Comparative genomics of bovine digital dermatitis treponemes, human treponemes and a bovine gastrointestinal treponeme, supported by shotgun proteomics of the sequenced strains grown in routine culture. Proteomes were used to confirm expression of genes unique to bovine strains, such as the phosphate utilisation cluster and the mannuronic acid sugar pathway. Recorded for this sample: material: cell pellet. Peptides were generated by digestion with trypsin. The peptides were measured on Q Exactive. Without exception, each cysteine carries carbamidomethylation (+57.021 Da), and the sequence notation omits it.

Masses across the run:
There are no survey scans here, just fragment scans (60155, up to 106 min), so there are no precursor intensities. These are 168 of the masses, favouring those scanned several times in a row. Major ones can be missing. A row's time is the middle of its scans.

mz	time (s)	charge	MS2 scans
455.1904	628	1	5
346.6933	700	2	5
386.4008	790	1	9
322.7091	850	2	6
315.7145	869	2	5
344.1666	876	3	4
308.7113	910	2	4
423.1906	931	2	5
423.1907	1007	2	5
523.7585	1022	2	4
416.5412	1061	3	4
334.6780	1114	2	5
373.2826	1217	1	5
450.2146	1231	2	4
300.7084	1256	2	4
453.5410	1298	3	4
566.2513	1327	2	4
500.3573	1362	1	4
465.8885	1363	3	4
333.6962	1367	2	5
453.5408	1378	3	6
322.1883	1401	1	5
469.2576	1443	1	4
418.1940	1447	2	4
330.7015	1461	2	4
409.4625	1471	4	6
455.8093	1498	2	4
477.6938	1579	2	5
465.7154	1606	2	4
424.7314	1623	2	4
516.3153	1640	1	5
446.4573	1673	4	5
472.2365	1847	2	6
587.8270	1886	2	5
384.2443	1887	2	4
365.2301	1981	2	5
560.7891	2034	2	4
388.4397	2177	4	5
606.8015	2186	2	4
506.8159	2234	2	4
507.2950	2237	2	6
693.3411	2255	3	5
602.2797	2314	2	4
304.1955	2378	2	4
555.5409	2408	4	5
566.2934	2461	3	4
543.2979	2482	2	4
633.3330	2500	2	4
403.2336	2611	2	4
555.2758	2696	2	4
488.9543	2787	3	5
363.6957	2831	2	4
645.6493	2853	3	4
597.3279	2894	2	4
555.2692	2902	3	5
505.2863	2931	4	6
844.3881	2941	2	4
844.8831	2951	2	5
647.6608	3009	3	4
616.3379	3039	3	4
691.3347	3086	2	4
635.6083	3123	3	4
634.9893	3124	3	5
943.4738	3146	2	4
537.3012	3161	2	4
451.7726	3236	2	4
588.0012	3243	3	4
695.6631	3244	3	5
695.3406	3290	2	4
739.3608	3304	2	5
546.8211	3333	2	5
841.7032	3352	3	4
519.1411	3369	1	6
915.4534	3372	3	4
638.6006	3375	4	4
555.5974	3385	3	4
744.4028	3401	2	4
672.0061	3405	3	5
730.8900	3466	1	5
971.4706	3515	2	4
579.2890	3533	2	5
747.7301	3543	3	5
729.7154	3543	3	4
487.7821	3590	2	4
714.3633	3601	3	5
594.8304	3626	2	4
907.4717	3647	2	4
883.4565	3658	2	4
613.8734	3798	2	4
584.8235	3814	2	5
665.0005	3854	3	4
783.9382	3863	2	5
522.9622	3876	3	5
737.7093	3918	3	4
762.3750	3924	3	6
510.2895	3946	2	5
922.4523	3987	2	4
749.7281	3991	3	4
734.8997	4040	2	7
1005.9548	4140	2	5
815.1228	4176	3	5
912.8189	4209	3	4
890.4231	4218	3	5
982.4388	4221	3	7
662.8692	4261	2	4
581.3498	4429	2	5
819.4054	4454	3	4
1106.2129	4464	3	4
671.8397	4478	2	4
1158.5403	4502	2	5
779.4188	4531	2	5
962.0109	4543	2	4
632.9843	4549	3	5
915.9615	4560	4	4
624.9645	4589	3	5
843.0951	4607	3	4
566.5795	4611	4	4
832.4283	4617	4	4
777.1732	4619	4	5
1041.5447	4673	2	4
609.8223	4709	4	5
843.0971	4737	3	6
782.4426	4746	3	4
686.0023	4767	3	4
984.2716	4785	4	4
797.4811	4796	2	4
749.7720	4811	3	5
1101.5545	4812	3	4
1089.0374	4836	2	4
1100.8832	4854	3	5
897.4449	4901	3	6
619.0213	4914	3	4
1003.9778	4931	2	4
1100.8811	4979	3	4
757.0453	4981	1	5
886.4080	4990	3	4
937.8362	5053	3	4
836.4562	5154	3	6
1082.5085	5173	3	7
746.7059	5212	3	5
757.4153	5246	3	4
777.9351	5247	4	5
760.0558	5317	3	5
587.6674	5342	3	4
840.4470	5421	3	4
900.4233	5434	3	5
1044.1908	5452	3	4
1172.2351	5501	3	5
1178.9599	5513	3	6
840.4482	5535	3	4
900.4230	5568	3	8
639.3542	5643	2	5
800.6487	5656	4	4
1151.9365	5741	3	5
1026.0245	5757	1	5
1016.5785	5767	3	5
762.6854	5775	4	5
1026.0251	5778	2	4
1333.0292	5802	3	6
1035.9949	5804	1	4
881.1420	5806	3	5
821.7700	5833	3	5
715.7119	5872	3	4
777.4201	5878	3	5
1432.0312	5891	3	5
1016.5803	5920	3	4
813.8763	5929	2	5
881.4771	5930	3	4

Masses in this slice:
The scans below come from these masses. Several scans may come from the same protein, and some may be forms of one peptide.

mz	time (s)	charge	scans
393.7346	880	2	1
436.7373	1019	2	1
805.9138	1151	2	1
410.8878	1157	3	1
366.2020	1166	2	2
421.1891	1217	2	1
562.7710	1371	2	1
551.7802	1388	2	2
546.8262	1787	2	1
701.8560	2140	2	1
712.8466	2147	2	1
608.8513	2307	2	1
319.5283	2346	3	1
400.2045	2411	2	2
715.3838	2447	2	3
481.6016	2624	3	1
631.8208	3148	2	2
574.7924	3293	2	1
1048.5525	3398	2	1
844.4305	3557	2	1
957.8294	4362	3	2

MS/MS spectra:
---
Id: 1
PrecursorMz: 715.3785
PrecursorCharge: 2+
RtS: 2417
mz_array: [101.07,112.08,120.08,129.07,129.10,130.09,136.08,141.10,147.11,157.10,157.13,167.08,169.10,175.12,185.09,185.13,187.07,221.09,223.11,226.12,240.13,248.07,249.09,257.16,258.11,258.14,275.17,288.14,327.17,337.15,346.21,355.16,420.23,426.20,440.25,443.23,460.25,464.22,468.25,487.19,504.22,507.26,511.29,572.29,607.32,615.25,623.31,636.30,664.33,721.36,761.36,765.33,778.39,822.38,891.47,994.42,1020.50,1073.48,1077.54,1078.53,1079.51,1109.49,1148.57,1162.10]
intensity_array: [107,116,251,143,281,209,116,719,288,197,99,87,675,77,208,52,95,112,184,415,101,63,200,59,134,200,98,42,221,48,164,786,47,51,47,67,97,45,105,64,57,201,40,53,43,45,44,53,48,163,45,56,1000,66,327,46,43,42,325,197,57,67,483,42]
Ion assignments: y(1) = 147.11, y(2) = 275.17, y(3) = 346.21, y(4) = 460.25, y(5) = 607.32, y(6) = 664.33, y(7) = 721.36, y(8) = 778.39, y(9) = 891.47, y(10) = 1020.50, y(11) = 1077.54, y(12) = 1148.57, y(13) 2+ = 623.31, b(2) = 185.13, y(1)-H2O = 129.10, y(1)-NH3 = 130.09, y(2)-H2O = 257.16, y(2)-NH3 = 258.14, y(4)-NH3 = 443.23, y(8)-NH3 = 761.36, a(2) = 157.13, internal PAG = 226.12, internal APA = 240.13, internal AGE = 258.11, internal PAGE = 355.16, internal PAGEI = 468.25, imm(Q) = 101.07, imm(F) = 120.08
Interpretation: LAPAGEIGGGFNAQK
Confidence: 99%
Another precursor seems to contribute: M(ox)TAGETWESCIK, charge 2, m/z 714.81; its peaks: b(2) = 249.09, y(3) = 420.23, y(4) = 507.26, y(6) = 822.38, y(9) = 1109.49

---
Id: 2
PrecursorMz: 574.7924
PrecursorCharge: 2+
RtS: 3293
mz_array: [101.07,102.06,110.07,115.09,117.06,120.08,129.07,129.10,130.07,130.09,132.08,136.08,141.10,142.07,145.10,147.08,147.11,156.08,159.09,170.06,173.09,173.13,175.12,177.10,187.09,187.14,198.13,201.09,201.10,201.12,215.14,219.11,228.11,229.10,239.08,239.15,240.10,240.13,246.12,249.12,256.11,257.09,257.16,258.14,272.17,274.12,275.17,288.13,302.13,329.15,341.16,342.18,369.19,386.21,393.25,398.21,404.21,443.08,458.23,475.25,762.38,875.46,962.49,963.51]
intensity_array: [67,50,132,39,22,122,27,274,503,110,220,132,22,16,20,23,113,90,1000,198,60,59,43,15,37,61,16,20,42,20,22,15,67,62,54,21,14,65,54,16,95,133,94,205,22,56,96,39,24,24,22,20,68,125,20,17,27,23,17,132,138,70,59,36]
Ion assignments: y(1) = 147.11, y(2) = 275.17, y(3) = 404.21, y(4) = 475.25, y(6) = 762.38, y(7) = 875.46, y(8) = 962.49, b(2) = 274.12, y(1)-H2O = 129.10, y(1)-NH3 = 130.09, y(2)-H2O = 257.16, y(2)-NH3 = 258.14, y(3)-H2O = 386.21, y(4)-NH3 = 458.23, b(2)-H2O = 256.11, a(2) = 246.12, internal TA-CO = 145.10, internal TA = 173.09, internal SL-CO = 173.13, internal AE = 201.09, internal SL = 201.12, internal WT = 288.13, internal TAE = 302.13, internal AEQ = 329.15, imm(Q) = 101.07, imm(E) = 102.06, imm(W) = 159.09
Interpretation: WSLWTAEQK
Confidence: 99%

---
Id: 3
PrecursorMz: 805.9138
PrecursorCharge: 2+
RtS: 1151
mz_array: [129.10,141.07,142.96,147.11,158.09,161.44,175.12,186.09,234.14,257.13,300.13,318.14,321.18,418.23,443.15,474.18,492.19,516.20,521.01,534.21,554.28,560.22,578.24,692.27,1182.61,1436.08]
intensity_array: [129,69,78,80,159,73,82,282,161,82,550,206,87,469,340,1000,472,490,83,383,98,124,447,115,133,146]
Ion assignments: y(1) = 147.11, y(2) = 234.14, y(3) = 321.18, y(4) = 418.23, y(11) = 1182.61, b(2) = 186.09, b(3) = 257.13, y(1)-H2O = 129.10, a(2) = 158.09
Interpretation: NAATAGHEKVDVPSSK
Confidence: 90%

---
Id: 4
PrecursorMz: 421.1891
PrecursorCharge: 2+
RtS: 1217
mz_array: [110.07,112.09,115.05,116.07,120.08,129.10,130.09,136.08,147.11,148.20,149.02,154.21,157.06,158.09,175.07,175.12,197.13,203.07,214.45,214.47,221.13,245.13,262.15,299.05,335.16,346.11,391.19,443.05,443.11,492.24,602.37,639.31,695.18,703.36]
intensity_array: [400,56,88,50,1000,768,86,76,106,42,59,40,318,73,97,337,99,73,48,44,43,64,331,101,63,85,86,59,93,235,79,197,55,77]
Ion assignments: y(1) = 175.12, y(2) = 262.15, y(3) = 391.19, y(4) = 492.24, y(5) = 639.31, b(2) = 203.07, y(1)-NH3 = 158.09, y(2)-NH3 = 245.13, a(2) = 175.07, imm(R-NH3) = 112.09, imm(F) = 120.08
Interpretation: SDFTESR
Confidence: 99%

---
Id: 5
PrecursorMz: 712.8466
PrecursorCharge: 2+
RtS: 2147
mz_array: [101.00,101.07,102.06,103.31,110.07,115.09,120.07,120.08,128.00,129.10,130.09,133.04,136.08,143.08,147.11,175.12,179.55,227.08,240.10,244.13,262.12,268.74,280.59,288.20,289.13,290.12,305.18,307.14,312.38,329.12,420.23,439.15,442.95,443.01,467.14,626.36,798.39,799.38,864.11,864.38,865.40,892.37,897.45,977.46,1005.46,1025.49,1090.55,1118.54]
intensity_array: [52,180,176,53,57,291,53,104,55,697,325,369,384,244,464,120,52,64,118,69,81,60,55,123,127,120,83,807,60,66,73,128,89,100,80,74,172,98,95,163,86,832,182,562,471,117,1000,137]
Ion assignments: y(1) = 147.11, y(2) = 307.14, y(3) = 420.23, y(7) = 798.39, y(8) = 897.45, y(9) = 1025.49, b(2) = 143.08, b(9) = 892.37, b(10) = 1005.46, b(11) = 1118.54, y(1)-H2O = 129.10, y(1)-NH3 = 130.09, y(2)-H2O = 289.13, y(2)-NH3 = 290.12, a(2) = 115.09, a(3) = 244.13, a(9) = 864.38, a(11) = 1090.55, imm(Q) = 101.07, imm(E) = 102.06, imm(C(cam)) = 133.04
Interpretation: AAEQQVGGELICK + a sodium ion in place of a proton (+21.982 Da) (site open)
Confidence: 90%

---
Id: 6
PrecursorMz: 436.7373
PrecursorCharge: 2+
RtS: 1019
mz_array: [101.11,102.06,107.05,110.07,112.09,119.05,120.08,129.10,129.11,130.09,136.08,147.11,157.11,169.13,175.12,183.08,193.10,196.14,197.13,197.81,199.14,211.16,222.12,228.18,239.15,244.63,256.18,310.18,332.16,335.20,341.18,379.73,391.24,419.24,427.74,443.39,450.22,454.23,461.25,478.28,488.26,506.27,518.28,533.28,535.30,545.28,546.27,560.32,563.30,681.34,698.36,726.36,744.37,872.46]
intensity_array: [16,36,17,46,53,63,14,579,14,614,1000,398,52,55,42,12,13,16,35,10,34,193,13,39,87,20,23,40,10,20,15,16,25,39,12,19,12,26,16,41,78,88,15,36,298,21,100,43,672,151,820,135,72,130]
Ion assignments: y(1) = 147.11, y(2) = 310.18, y(4) = 454.23, b(2) = 256.18, b(3) = 419.24, b(4) = 506.27, b(5) = 563.30, b(6) = 726.36, y(1)-H2O = 129.10, y(1)-NH3 = 130.09, b(2)-NH3 = 239.15, b(4)-H2O = 488.26, b(4)-H2O 2+ = 244.63, b(5)-H2O = 545.28, b(5)-NH3 = 546.27, a(1) = 129.11, a(2) = 228.18, a(3) = 391.24, a(4) = 478.28, a(5) = 535.30, a(6) = 698.36, precursor-H2O 2+ = 427.74, precursor = 872.46, imm(K) = 101.11, imm(R-NH3) = 112.09, imm(Y) = 136.08
Interpretation: RVYSGYK
Confidence: 99%

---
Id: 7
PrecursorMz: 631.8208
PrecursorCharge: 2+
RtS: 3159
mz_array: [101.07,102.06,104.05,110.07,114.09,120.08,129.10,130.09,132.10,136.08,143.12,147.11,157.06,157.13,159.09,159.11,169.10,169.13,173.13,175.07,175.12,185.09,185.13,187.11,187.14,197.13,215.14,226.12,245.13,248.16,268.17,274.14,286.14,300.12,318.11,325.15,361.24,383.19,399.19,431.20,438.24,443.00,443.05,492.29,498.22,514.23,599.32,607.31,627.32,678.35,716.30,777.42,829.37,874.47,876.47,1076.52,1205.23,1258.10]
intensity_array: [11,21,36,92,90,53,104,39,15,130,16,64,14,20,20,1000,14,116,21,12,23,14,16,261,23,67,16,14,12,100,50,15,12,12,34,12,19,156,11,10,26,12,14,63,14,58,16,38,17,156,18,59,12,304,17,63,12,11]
Ion assignments: y(1) = 147.11, y(2) = 248.16, y(3) = 361.24, y(4) = 492.29, y(5) = 607.31, y(6) = 678.35, y(7) = 777.42, y(8) = 874.47, y(10) = 1076.52, b(2) = 187.11, b(3) = 274.14, y(1)-H2O = 129.10, y(1)-NH3 = 130.09, b(2)-H2O = 169.10, a(2) = 159.11, internal PV-CO = 169.13, internal LT-CO = 187.14, internal PV = 197.13, internal LT = 215.14, internal ML = 245.13, internal PVA = 268.17, internal VAD = 286.14, internal SDP = 300.12, internal ADM = 318.11, internal DPVA = 383.19, internal ADML = 431.20, internal PVADM = 514.23, internal PVADML = 627.32, imm(M) = 104.05
Interpretation: SVSDPVADMLTK
Confidence: 99%

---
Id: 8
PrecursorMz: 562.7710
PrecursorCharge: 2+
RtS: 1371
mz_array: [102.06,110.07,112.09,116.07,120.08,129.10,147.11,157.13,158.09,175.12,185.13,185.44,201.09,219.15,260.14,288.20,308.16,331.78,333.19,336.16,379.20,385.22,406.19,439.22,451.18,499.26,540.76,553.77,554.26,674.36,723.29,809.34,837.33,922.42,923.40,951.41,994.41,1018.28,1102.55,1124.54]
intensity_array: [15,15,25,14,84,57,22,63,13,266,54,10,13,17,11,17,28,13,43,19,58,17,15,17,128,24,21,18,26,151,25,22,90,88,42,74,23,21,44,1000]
Ion assignments: y(1) = 175.12, y(2) = 288.20, y(6) = 674.36, b(2) = 185.13, b(3) = 336.16, b(4) = 451.18, b(7) = 723.29, b(8) = 837.33, y(1)-NH3 = 158.09, y(3)-NH3 = 385.22, y(4)-NH3 = 499.26, y(9)-NH3 = 994.41, a(2) = 157.13, a(3) = 308.16, a(8) = 809.34, precursor-H2O 2+ = 553.77, precursor-NH3 2+ = 554.26, precursor = 1124.54, imm(R-NH3) = 112.09
Interpretation: IAEDGTNNIR and a sodium ion in place of a proton (+21.982 Da), position not fixed by the fragments
Confidence: 90%

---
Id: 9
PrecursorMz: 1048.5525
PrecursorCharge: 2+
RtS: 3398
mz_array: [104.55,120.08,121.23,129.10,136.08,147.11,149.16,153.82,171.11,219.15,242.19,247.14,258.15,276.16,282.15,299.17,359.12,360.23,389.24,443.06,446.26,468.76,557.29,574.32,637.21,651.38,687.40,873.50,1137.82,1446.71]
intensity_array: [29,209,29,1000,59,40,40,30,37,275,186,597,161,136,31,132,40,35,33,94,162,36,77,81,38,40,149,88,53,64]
Ion assignments: y(1) = 147.11, y(2) = 276.16, y(3) = 389.24, y(4) = 446.26, y(5) = 574.32, y(6) = 687.40, y(8) = 873.50, b(2) = 247.14, b(3) = 360.23, b(5) = 651.38, y(1)-H2O = 129.10, y(2)-H2O = 258.15, y(5)-NH3 = 557.29, a(2) = 219.15, internal GI = 171.11, internal LK = 242.19, internal IQG = 299.17, internal DNE = 359.12, imm(F) = 120.08, imm(Y) = 136.08
Interpretation: VFLKYDDNEVSVIQGIEK
Confidence: 99%

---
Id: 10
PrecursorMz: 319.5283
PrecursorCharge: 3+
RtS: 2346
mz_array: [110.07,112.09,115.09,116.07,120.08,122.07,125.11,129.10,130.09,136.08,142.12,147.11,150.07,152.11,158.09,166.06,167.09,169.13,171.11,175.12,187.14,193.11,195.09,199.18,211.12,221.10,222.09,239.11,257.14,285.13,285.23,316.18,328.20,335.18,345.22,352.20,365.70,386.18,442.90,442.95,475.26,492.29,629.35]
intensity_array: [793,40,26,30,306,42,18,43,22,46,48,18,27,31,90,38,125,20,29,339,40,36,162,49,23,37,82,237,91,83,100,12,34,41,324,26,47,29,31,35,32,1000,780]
Ion assignments: y(1) = 175.12, y(3) = 345.22, y(4) = 492.29, y(5) = 629.35, y(6) 2+ = 365.70, y(1)-NH3 = 158.09, y(3)-NH3 = 328.20, y(4)-NH3 = 475.26, a(2) = 199.18, internal GI = 171.11, internal TH-CO = 211.12, internal TH-H2O = 221.10, internal TH = 239.11, internal HF-CO = 257.14, internal HF = 285.13, internal THF = 386.18, imm(R-NH3) = 112.09, imm(F) = 120.08
Interpretation: LLTHFGIR
Confidence: 99%

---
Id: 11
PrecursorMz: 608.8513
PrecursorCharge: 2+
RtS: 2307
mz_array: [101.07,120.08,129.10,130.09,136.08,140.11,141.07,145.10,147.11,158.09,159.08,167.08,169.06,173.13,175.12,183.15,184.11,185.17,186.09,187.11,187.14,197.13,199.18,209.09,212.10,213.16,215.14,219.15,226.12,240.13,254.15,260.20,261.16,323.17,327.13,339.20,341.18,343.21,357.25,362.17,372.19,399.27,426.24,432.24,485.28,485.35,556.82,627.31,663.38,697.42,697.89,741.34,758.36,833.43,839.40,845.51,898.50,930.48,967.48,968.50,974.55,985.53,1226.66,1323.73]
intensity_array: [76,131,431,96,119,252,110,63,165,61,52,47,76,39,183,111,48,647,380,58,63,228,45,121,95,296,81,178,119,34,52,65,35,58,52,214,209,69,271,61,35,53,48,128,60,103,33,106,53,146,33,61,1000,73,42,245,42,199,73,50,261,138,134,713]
Ion assignments: y(1) = 175.12, y(7) = 845.51, y(8) = 974.55, b(3) = 372.19, y(1)-NH3 = 158.09, b(2)-NH3 = 226.12
Interpretation: NKETLETLIR
Confidence: 85%

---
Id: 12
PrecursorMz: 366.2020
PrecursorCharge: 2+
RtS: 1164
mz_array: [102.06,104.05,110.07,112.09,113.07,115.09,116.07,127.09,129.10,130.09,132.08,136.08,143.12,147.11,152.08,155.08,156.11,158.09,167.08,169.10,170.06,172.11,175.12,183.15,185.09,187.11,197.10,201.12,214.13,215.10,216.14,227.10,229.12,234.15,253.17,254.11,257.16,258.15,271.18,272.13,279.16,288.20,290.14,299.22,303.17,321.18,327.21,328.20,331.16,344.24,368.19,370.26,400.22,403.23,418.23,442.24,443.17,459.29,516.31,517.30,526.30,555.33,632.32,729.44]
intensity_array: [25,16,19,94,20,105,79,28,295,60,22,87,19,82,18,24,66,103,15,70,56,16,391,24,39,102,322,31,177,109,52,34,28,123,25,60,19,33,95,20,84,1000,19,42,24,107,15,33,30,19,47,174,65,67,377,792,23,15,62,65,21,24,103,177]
Compared with scan 3, this peptide measures about 879.42 Da lighter. Recurring here: that scan's y(1), y(2), y(3) and y(4).
Ion assignments: y(1) = 147.11, y(2) = 234.15, y(3) = 321.18, y(4) = 418.23, y(5) = 517.30, y(6) = 632.32, b(2) = 215.10, y(1)-H2O = 129.10, y(1)-NH3 = 130.09, y(2)-H2O = 216.14, y(3)-H2O = 303.17, y(4)-H2O = 400.22, a(2) = 187.11
Interpretation: VDVPSSK
Confidence: 99%

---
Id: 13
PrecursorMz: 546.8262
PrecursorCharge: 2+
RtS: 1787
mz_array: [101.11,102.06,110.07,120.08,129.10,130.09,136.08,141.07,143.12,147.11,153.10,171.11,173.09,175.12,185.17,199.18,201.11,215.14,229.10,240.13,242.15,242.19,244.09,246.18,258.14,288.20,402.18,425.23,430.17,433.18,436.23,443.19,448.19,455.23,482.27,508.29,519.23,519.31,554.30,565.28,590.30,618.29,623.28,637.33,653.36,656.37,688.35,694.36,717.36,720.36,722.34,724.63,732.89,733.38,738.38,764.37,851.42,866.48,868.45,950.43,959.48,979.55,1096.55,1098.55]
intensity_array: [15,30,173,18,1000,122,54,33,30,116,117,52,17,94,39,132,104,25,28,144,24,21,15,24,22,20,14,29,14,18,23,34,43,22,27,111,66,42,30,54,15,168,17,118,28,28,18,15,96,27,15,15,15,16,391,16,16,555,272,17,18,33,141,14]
Ion assignments: y(1) = 175.12, y(2) = 288.20, y(4) = 508.29, y(5) = 637.33, y(6) = 738.38, y(7) = 866.48, y(8) = 979.55, y(6)-H2O = 720.36, y(7)-NH3 2+ = 425.23, a(2) = 199.18, imm(K) = 101.11, imm(E) = 102.06, imm(Y) = 136.08
Interpretation: ILKTEGYIR
Confidence: 99%
Another precursor seems to contribute: KGM(ox)DAVVIEKPMPDHTTAVK, charge 4, m/z 546.54; its peaks: y(1) = 147.11, y(2) = 246.18, b(4) = 448.19, b(5) = 519.23, y(5) = 519.31, b(6) = 618.29, y(6) = 656.37, b(7) = 717.36, y(8) = 868.45, y(10) = 1096.55

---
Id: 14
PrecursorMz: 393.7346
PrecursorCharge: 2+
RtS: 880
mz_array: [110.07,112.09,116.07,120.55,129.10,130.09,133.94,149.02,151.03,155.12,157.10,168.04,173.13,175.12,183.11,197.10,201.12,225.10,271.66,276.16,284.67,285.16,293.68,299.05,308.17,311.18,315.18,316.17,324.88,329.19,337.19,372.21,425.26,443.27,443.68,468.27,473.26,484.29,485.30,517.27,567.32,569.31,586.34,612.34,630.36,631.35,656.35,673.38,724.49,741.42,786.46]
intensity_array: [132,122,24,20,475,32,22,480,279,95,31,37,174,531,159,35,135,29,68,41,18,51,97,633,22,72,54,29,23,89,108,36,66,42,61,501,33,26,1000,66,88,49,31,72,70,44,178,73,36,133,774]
Ion assignments: y(1) = 175.12, y(4) = 485.30, y(5) = 586.34, y(5) 2+ = 293.68, y(6) = 673.38, y(6) 2+ = 337.19, b(2) = 201.12, b(6) = 612.34, y(4)-NH3 = 468.27, y(5)-NH3 = 569.31, y(5)-H2O 2+ = 284.67, y(5)-NH3 2+ = 285.16, y(6)-NH3 = 656.35, b(2)-H2O = 183.11, a(2) = 173.13, precursor = 786.46, internal PGR = 311.18, imm(R-NH3) = 112.09
Interpretation: LSTPGRR
Confidence: 90%

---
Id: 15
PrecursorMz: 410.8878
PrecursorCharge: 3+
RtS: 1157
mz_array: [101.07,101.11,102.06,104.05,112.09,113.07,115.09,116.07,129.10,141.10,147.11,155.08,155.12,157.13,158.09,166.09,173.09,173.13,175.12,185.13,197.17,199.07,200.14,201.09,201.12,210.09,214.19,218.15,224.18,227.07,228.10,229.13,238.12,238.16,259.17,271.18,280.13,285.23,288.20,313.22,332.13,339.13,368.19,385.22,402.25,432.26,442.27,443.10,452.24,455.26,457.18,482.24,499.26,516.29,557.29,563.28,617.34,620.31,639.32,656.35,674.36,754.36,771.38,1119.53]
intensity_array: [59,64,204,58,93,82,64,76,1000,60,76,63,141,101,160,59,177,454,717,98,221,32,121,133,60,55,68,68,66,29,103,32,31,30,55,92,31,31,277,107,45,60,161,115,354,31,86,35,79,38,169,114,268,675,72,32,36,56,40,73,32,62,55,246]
Compared with scan 8, this peptide measures about 106.11 Da heavier. Shared peaks include that scan's y(1), y(2) and y(6). Shifted by that mass: scan 8's b(3) to 442.27 (b(4) here), b(4) to 557.29 (b(5) here).
Ion assignments: y(1) = 175.12, y(2) = 288.20, y(3) = 402.25, y(4) = 516.29, y(5) = 617.34, y(6) = 674.36, b(3) = 313.22, b(4) = 442.27, b(5) = 557.29, y(1)-NH3 = 158.09, y(2)-NH3 = 271.18, y(3)-NH3 = 385.22, y(4)-NH3 = 499.26, y(6)-H2O = 656.35, y(7)-H2O = 771.38, b(2)-H2O = 224.18, a(1) = 101.11, a(2) = 214.19, a(3) = 285.23, imm(E) = 102.06, imm(R-NH3) = 112.09
Interpretation: KIAEDGTNNIR
Confidence: 99%

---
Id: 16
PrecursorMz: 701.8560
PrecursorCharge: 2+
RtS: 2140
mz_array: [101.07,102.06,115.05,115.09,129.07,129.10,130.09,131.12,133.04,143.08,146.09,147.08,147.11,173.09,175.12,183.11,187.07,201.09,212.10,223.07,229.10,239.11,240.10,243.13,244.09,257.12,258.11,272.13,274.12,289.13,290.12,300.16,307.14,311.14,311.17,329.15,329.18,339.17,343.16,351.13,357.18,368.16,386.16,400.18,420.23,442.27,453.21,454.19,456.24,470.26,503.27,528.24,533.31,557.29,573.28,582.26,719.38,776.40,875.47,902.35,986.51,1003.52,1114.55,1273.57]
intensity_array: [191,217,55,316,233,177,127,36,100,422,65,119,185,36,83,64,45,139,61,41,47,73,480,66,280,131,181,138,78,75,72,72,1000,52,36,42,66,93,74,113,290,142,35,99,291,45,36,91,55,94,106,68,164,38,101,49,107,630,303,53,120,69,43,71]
Relative to scan 5, this peptide measures about 21.98 Da lighter. Shared peaks include that scan's b(2), y(1), y(2) and y(3). Moved by the same mass: scan 5's y(7) to 776.40, y(8) to 875.47, y(9) to 1003.52.
Ion assignments: y(1) = 147.11, y(2) = 307.14, y(3) = 420.23, y(4) = 533.31, y(6) = 719.38, y(7) = 776.40, y(8) = 875.47, y(9) = 1003.52, b(2) = 143.08, b(3) = 272.13, b(4) = 400.18, b(5) = 528.24, y(1)-H2O = 129.10, y(1)-NH3 = 130.09, y(2)-H2O = 289.13, y(2)-NH3 = 290.12, y(9)-NH3 = 986.51, y(10)-NH3 = 1114.55, y(10)-H2O 2+ = 557.29, a(2) = 115.09, internal GG = 115.05, internal AE-CO = 173.09, internal GE = 187.07, internal AE = 201.09, internal EQ-H2O = 240.10, internal EL = 243.13, internal GGE = 244.09, internal QQ = 257.12, internal EQ = 258.11, internal IC = 274.12, internal GEL = 300.16, internal AEQ-H2O = 311.14, internal AEQ = 329.15, internal VGGE = 343.16, internal GGEL = 357.18, internal EQQ-H2O = 368.16, internal EQQ = 386.16, imm(Q) = 101.07, imm(E) = 102.06, imm(C(cam)) = 133.04
Interpretation: AAEQQVGGELICK
Confidence: 99%

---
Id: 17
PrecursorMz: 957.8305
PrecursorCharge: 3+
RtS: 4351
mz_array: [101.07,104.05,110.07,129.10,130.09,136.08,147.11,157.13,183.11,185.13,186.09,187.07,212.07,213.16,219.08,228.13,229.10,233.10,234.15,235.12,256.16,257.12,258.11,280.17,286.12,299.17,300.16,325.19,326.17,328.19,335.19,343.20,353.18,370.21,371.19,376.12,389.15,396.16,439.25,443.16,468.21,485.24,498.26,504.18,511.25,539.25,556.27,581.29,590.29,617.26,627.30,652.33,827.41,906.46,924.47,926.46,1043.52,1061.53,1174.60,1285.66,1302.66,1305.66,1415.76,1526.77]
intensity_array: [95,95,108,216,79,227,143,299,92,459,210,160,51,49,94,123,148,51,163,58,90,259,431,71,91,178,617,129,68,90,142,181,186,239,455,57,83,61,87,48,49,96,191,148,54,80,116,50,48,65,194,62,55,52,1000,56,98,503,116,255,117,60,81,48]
Ion assignments: no ion series assigned
Interpretation: unidentified
Part of the spectrum fits: IADALNAALVDMEQIQIHPTVEYTSK, charge 3, m/z 957.50; its peaks: y(1) = 147.11, b(2) = 185.13, y(2) = 234.15, b(3) = 300.16, y(3) = 335.19, b(4) = 371.19, y(4) = 498.26, y(5) = 627.30, y(7) = 827.41, y(8) = 924.47, y(9) = 1061.53, y(10) = 1174.60, y(12) = 1415.76

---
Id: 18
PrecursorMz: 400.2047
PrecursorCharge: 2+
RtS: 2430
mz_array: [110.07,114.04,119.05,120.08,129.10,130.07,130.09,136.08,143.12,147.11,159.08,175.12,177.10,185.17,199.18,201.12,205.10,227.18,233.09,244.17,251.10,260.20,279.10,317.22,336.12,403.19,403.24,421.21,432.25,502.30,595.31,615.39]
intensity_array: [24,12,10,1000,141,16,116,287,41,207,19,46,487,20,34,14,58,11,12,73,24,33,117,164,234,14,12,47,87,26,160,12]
Ion assignments: y(1) = 147.11, y(2) = 260.20, y(3) = 317.22, y(4) = 432.25, y(5) = 595.31, b(2) = 205.10, y(1)-H2O = 129.10, y(1)-NH3 = 130.09, a(2) = 177.10, internal YD-CO = 251.10, internal YD = 279.10, internal YDG = 336.12, imm(F) = 120.08, imm(Y) = 136.08
Interpretation: GFYDGLK
Confidence: 99%

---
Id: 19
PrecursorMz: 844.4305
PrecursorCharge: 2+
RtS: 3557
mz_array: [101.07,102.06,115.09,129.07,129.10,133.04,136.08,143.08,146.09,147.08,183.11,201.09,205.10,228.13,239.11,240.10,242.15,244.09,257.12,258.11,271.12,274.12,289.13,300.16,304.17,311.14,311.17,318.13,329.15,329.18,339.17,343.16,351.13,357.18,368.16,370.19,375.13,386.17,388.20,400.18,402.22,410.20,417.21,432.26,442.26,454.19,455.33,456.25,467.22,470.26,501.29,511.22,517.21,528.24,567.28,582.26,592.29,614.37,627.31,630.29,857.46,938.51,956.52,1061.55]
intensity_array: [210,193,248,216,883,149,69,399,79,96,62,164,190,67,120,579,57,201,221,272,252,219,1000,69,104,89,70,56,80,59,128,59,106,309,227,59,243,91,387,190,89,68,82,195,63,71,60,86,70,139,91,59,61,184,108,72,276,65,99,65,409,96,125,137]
Relative to scan 16, the neutral mass is about 285.15 Da heavier. The peaks in common include scan 16's b(2), b(4) and b(5). Moved by the same mass: that scan's y(1) to 432.26 (y(3) here), y(2) to 592.29 (y(4) here), y(7) to 1061.55 (y(9) here).
Ion assignments: y(1) = 205.10, y(2) = 304.17, y(3) = 432.26, y(4) = 592.29, y(9) = 1061.55, b(2) = 143.08, b(4) = 400.18, b(5) = 528.24, b(6) = 627.31, b(5)-NH3 = 511.22, a(2) = 115.09, imm(Q) = 101.07, imm(E) = 102.06, imm(C(cam)) = 133.04
Interpretation: AAEQQVGGELICKVW
Confidence: 99%

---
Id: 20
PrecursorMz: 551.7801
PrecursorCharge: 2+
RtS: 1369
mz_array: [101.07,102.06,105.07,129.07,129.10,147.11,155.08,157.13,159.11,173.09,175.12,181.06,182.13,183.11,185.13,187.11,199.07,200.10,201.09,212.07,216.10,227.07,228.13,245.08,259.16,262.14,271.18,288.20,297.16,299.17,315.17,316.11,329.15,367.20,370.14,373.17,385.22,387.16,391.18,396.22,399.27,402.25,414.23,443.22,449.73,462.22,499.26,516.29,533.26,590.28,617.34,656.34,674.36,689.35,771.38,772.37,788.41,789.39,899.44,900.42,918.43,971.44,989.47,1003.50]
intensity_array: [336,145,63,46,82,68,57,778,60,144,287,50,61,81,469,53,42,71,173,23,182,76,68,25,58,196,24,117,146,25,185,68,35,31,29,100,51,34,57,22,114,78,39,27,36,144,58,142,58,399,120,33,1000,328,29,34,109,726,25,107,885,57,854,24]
Relative to scan 8, the neutral mass is about 21.98 Da lighter. The peaks in common include scan 8's b(2), y(1), y(2) and y(6).
Ion assignments: y(1) = 175.12, y(2) = 288.20, y(3) = 402.25, y(4) = 516.29, y(5) = 617.34, y(6) = 674.36, y(7) = 789.39, y(8) = 918.43, y(9) = 989.47, b(2) = 185.13, y(2)-NH3 = 271.18, y(3)-NH3 = 385.22, y(4)-NH3 = 499.26, y(7)-H2O = 771.38, y(7)-NH3 = 772.37, y(8)-H2O = 900.42, a(2) = 157.13, internal AE-CO = 173.09, internal AE = 201.09, internal TN = 216.10, internal ED-H2O = 227.07, internal NI = 228.13, internal ED = 245.08, internal AED = 316.11, internal GTNN = 387.16, imm(E) = 102.06
Interpretation: IAEDGTNNIR
Confidence: 99%
Another precursor seems to contribute: VSQVVGAAEDK, charge 2, m/z 551.79; its peaks: y(1) = 147.11, b(2) = 187.11, y(2) = 262.14, b(3) = 315.17, y(3) = 391.18, b(4) = 414.23, y(4) = 462.22, y(5) = 533.26, y(6) = 590.28, y(7) = 689.35, y(8) = 788.41

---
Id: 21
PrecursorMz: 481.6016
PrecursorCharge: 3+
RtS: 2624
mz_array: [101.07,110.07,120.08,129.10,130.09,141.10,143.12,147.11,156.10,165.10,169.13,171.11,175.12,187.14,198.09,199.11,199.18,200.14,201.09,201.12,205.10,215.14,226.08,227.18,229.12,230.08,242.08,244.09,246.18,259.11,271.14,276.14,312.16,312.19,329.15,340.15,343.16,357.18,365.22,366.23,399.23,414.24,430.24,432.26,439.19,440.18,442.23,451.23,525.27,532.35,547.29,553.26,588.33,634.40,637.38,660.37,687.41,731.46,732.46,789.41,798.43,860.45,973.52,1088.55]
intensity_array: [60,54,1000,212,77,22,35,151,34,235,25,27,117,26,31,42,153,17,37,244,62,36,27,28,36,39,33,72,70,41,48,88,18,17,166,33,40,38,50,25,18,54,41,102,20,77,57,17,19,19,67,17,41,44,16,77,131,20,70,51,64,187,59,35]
Ion assignments: y(1) = 175.12, y(3) = 432.26, y(4) = 547.29, y(5) = 660.37, y(6) = 789.41, y(7) = 860.45, y(8) = 973.52, y(9) = 1088.55, b(2) = 227.18, a(2) = 199.18, imm(Q) = 101.07
Interpretation: LLQDIAEIDKER
Confidence: 99%

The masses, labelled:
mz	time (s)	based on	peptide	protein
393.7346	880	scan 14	LSTPGRR	rpsH
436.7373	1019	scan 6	RVYSGYK	rpsH
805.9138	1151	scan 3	NAATAGHEKVDVPSSK	rpsH
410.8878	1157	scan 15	KIAEDGTNNIR	rpsH
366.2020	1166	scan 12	VDVPSSK	rpsH
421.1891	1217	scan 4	SDFTESR	Uncharacterized protein (A0A0B7GZW9)
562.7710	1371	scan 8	IAEDGTNNIR plus a sodium ion in place of a proton (+21.982 Da), site not determined	rpsH
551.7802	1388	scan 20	IAEDGTNNIR	rpsH
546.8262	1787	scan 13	ILKTEGYIR	rpsH
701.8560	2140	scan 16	AAEQQVGGELICK	rpsH
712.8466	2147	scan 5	AAEQQVGGELICK plus a sodium ion in place of a proton (+21.982 Da), site not determined	rpsH
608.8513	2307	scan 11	NKETLETLIR	Uncharacterized protein (A0A0B7GZW9)
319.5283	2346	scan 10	LLTHFGIR	rsmI
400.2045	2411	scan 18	GFYDGLK	Uncharacterized protein (A0A0B7GZW9)
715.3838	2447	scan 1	LAPAGEIGGGFNAQK	Uncharacterized protein (A0A0B7GZW9)
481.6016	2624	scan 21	LLQDIAEIDKER	rsmI
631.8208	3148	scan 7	SVSDPVADMLTK	rpsH
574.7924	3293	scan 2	WSLWTAEQK	Uncharacterized protein (A0A0B7GZW9)
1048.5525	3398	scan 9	VFLKYDDNEVSVIQGIEK	rpsH
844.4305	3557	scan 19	AAEQQVGGELICKVW	rpsH
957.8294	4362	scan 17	unassigned	-

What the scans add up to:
- Scans 1, 2, 4, 11 and 18: 5 peptides of Uncharacterized protein (FUT82_12870, A0A0B7GZW9, Treponema phagedenis). These scans cover residues 51-57, 114-120, 349-357, 455-469 and 478-487 of its 569 residues.
- Scans 3, 5, 6, 7, 8, 9, 12, 13, 14, 15, 16, 19 and 20: 11 peptides of Small ribosomal subunit protein uS8 (rpsH, A0A0B7GXN3, Treponema phagedenis). These scans cover residues 2-13, 16-31, 39-47, 51-92 and 118-132 of its 132 residues.
- Scans 10 and 21: 2 peptides of Ribosomal RNA small subunit methyltransferase I (rsmI, A0AAF1DBF5, Treponema phagedenis). These scans cover residues 42-49 and 168-179 of its 224 residues.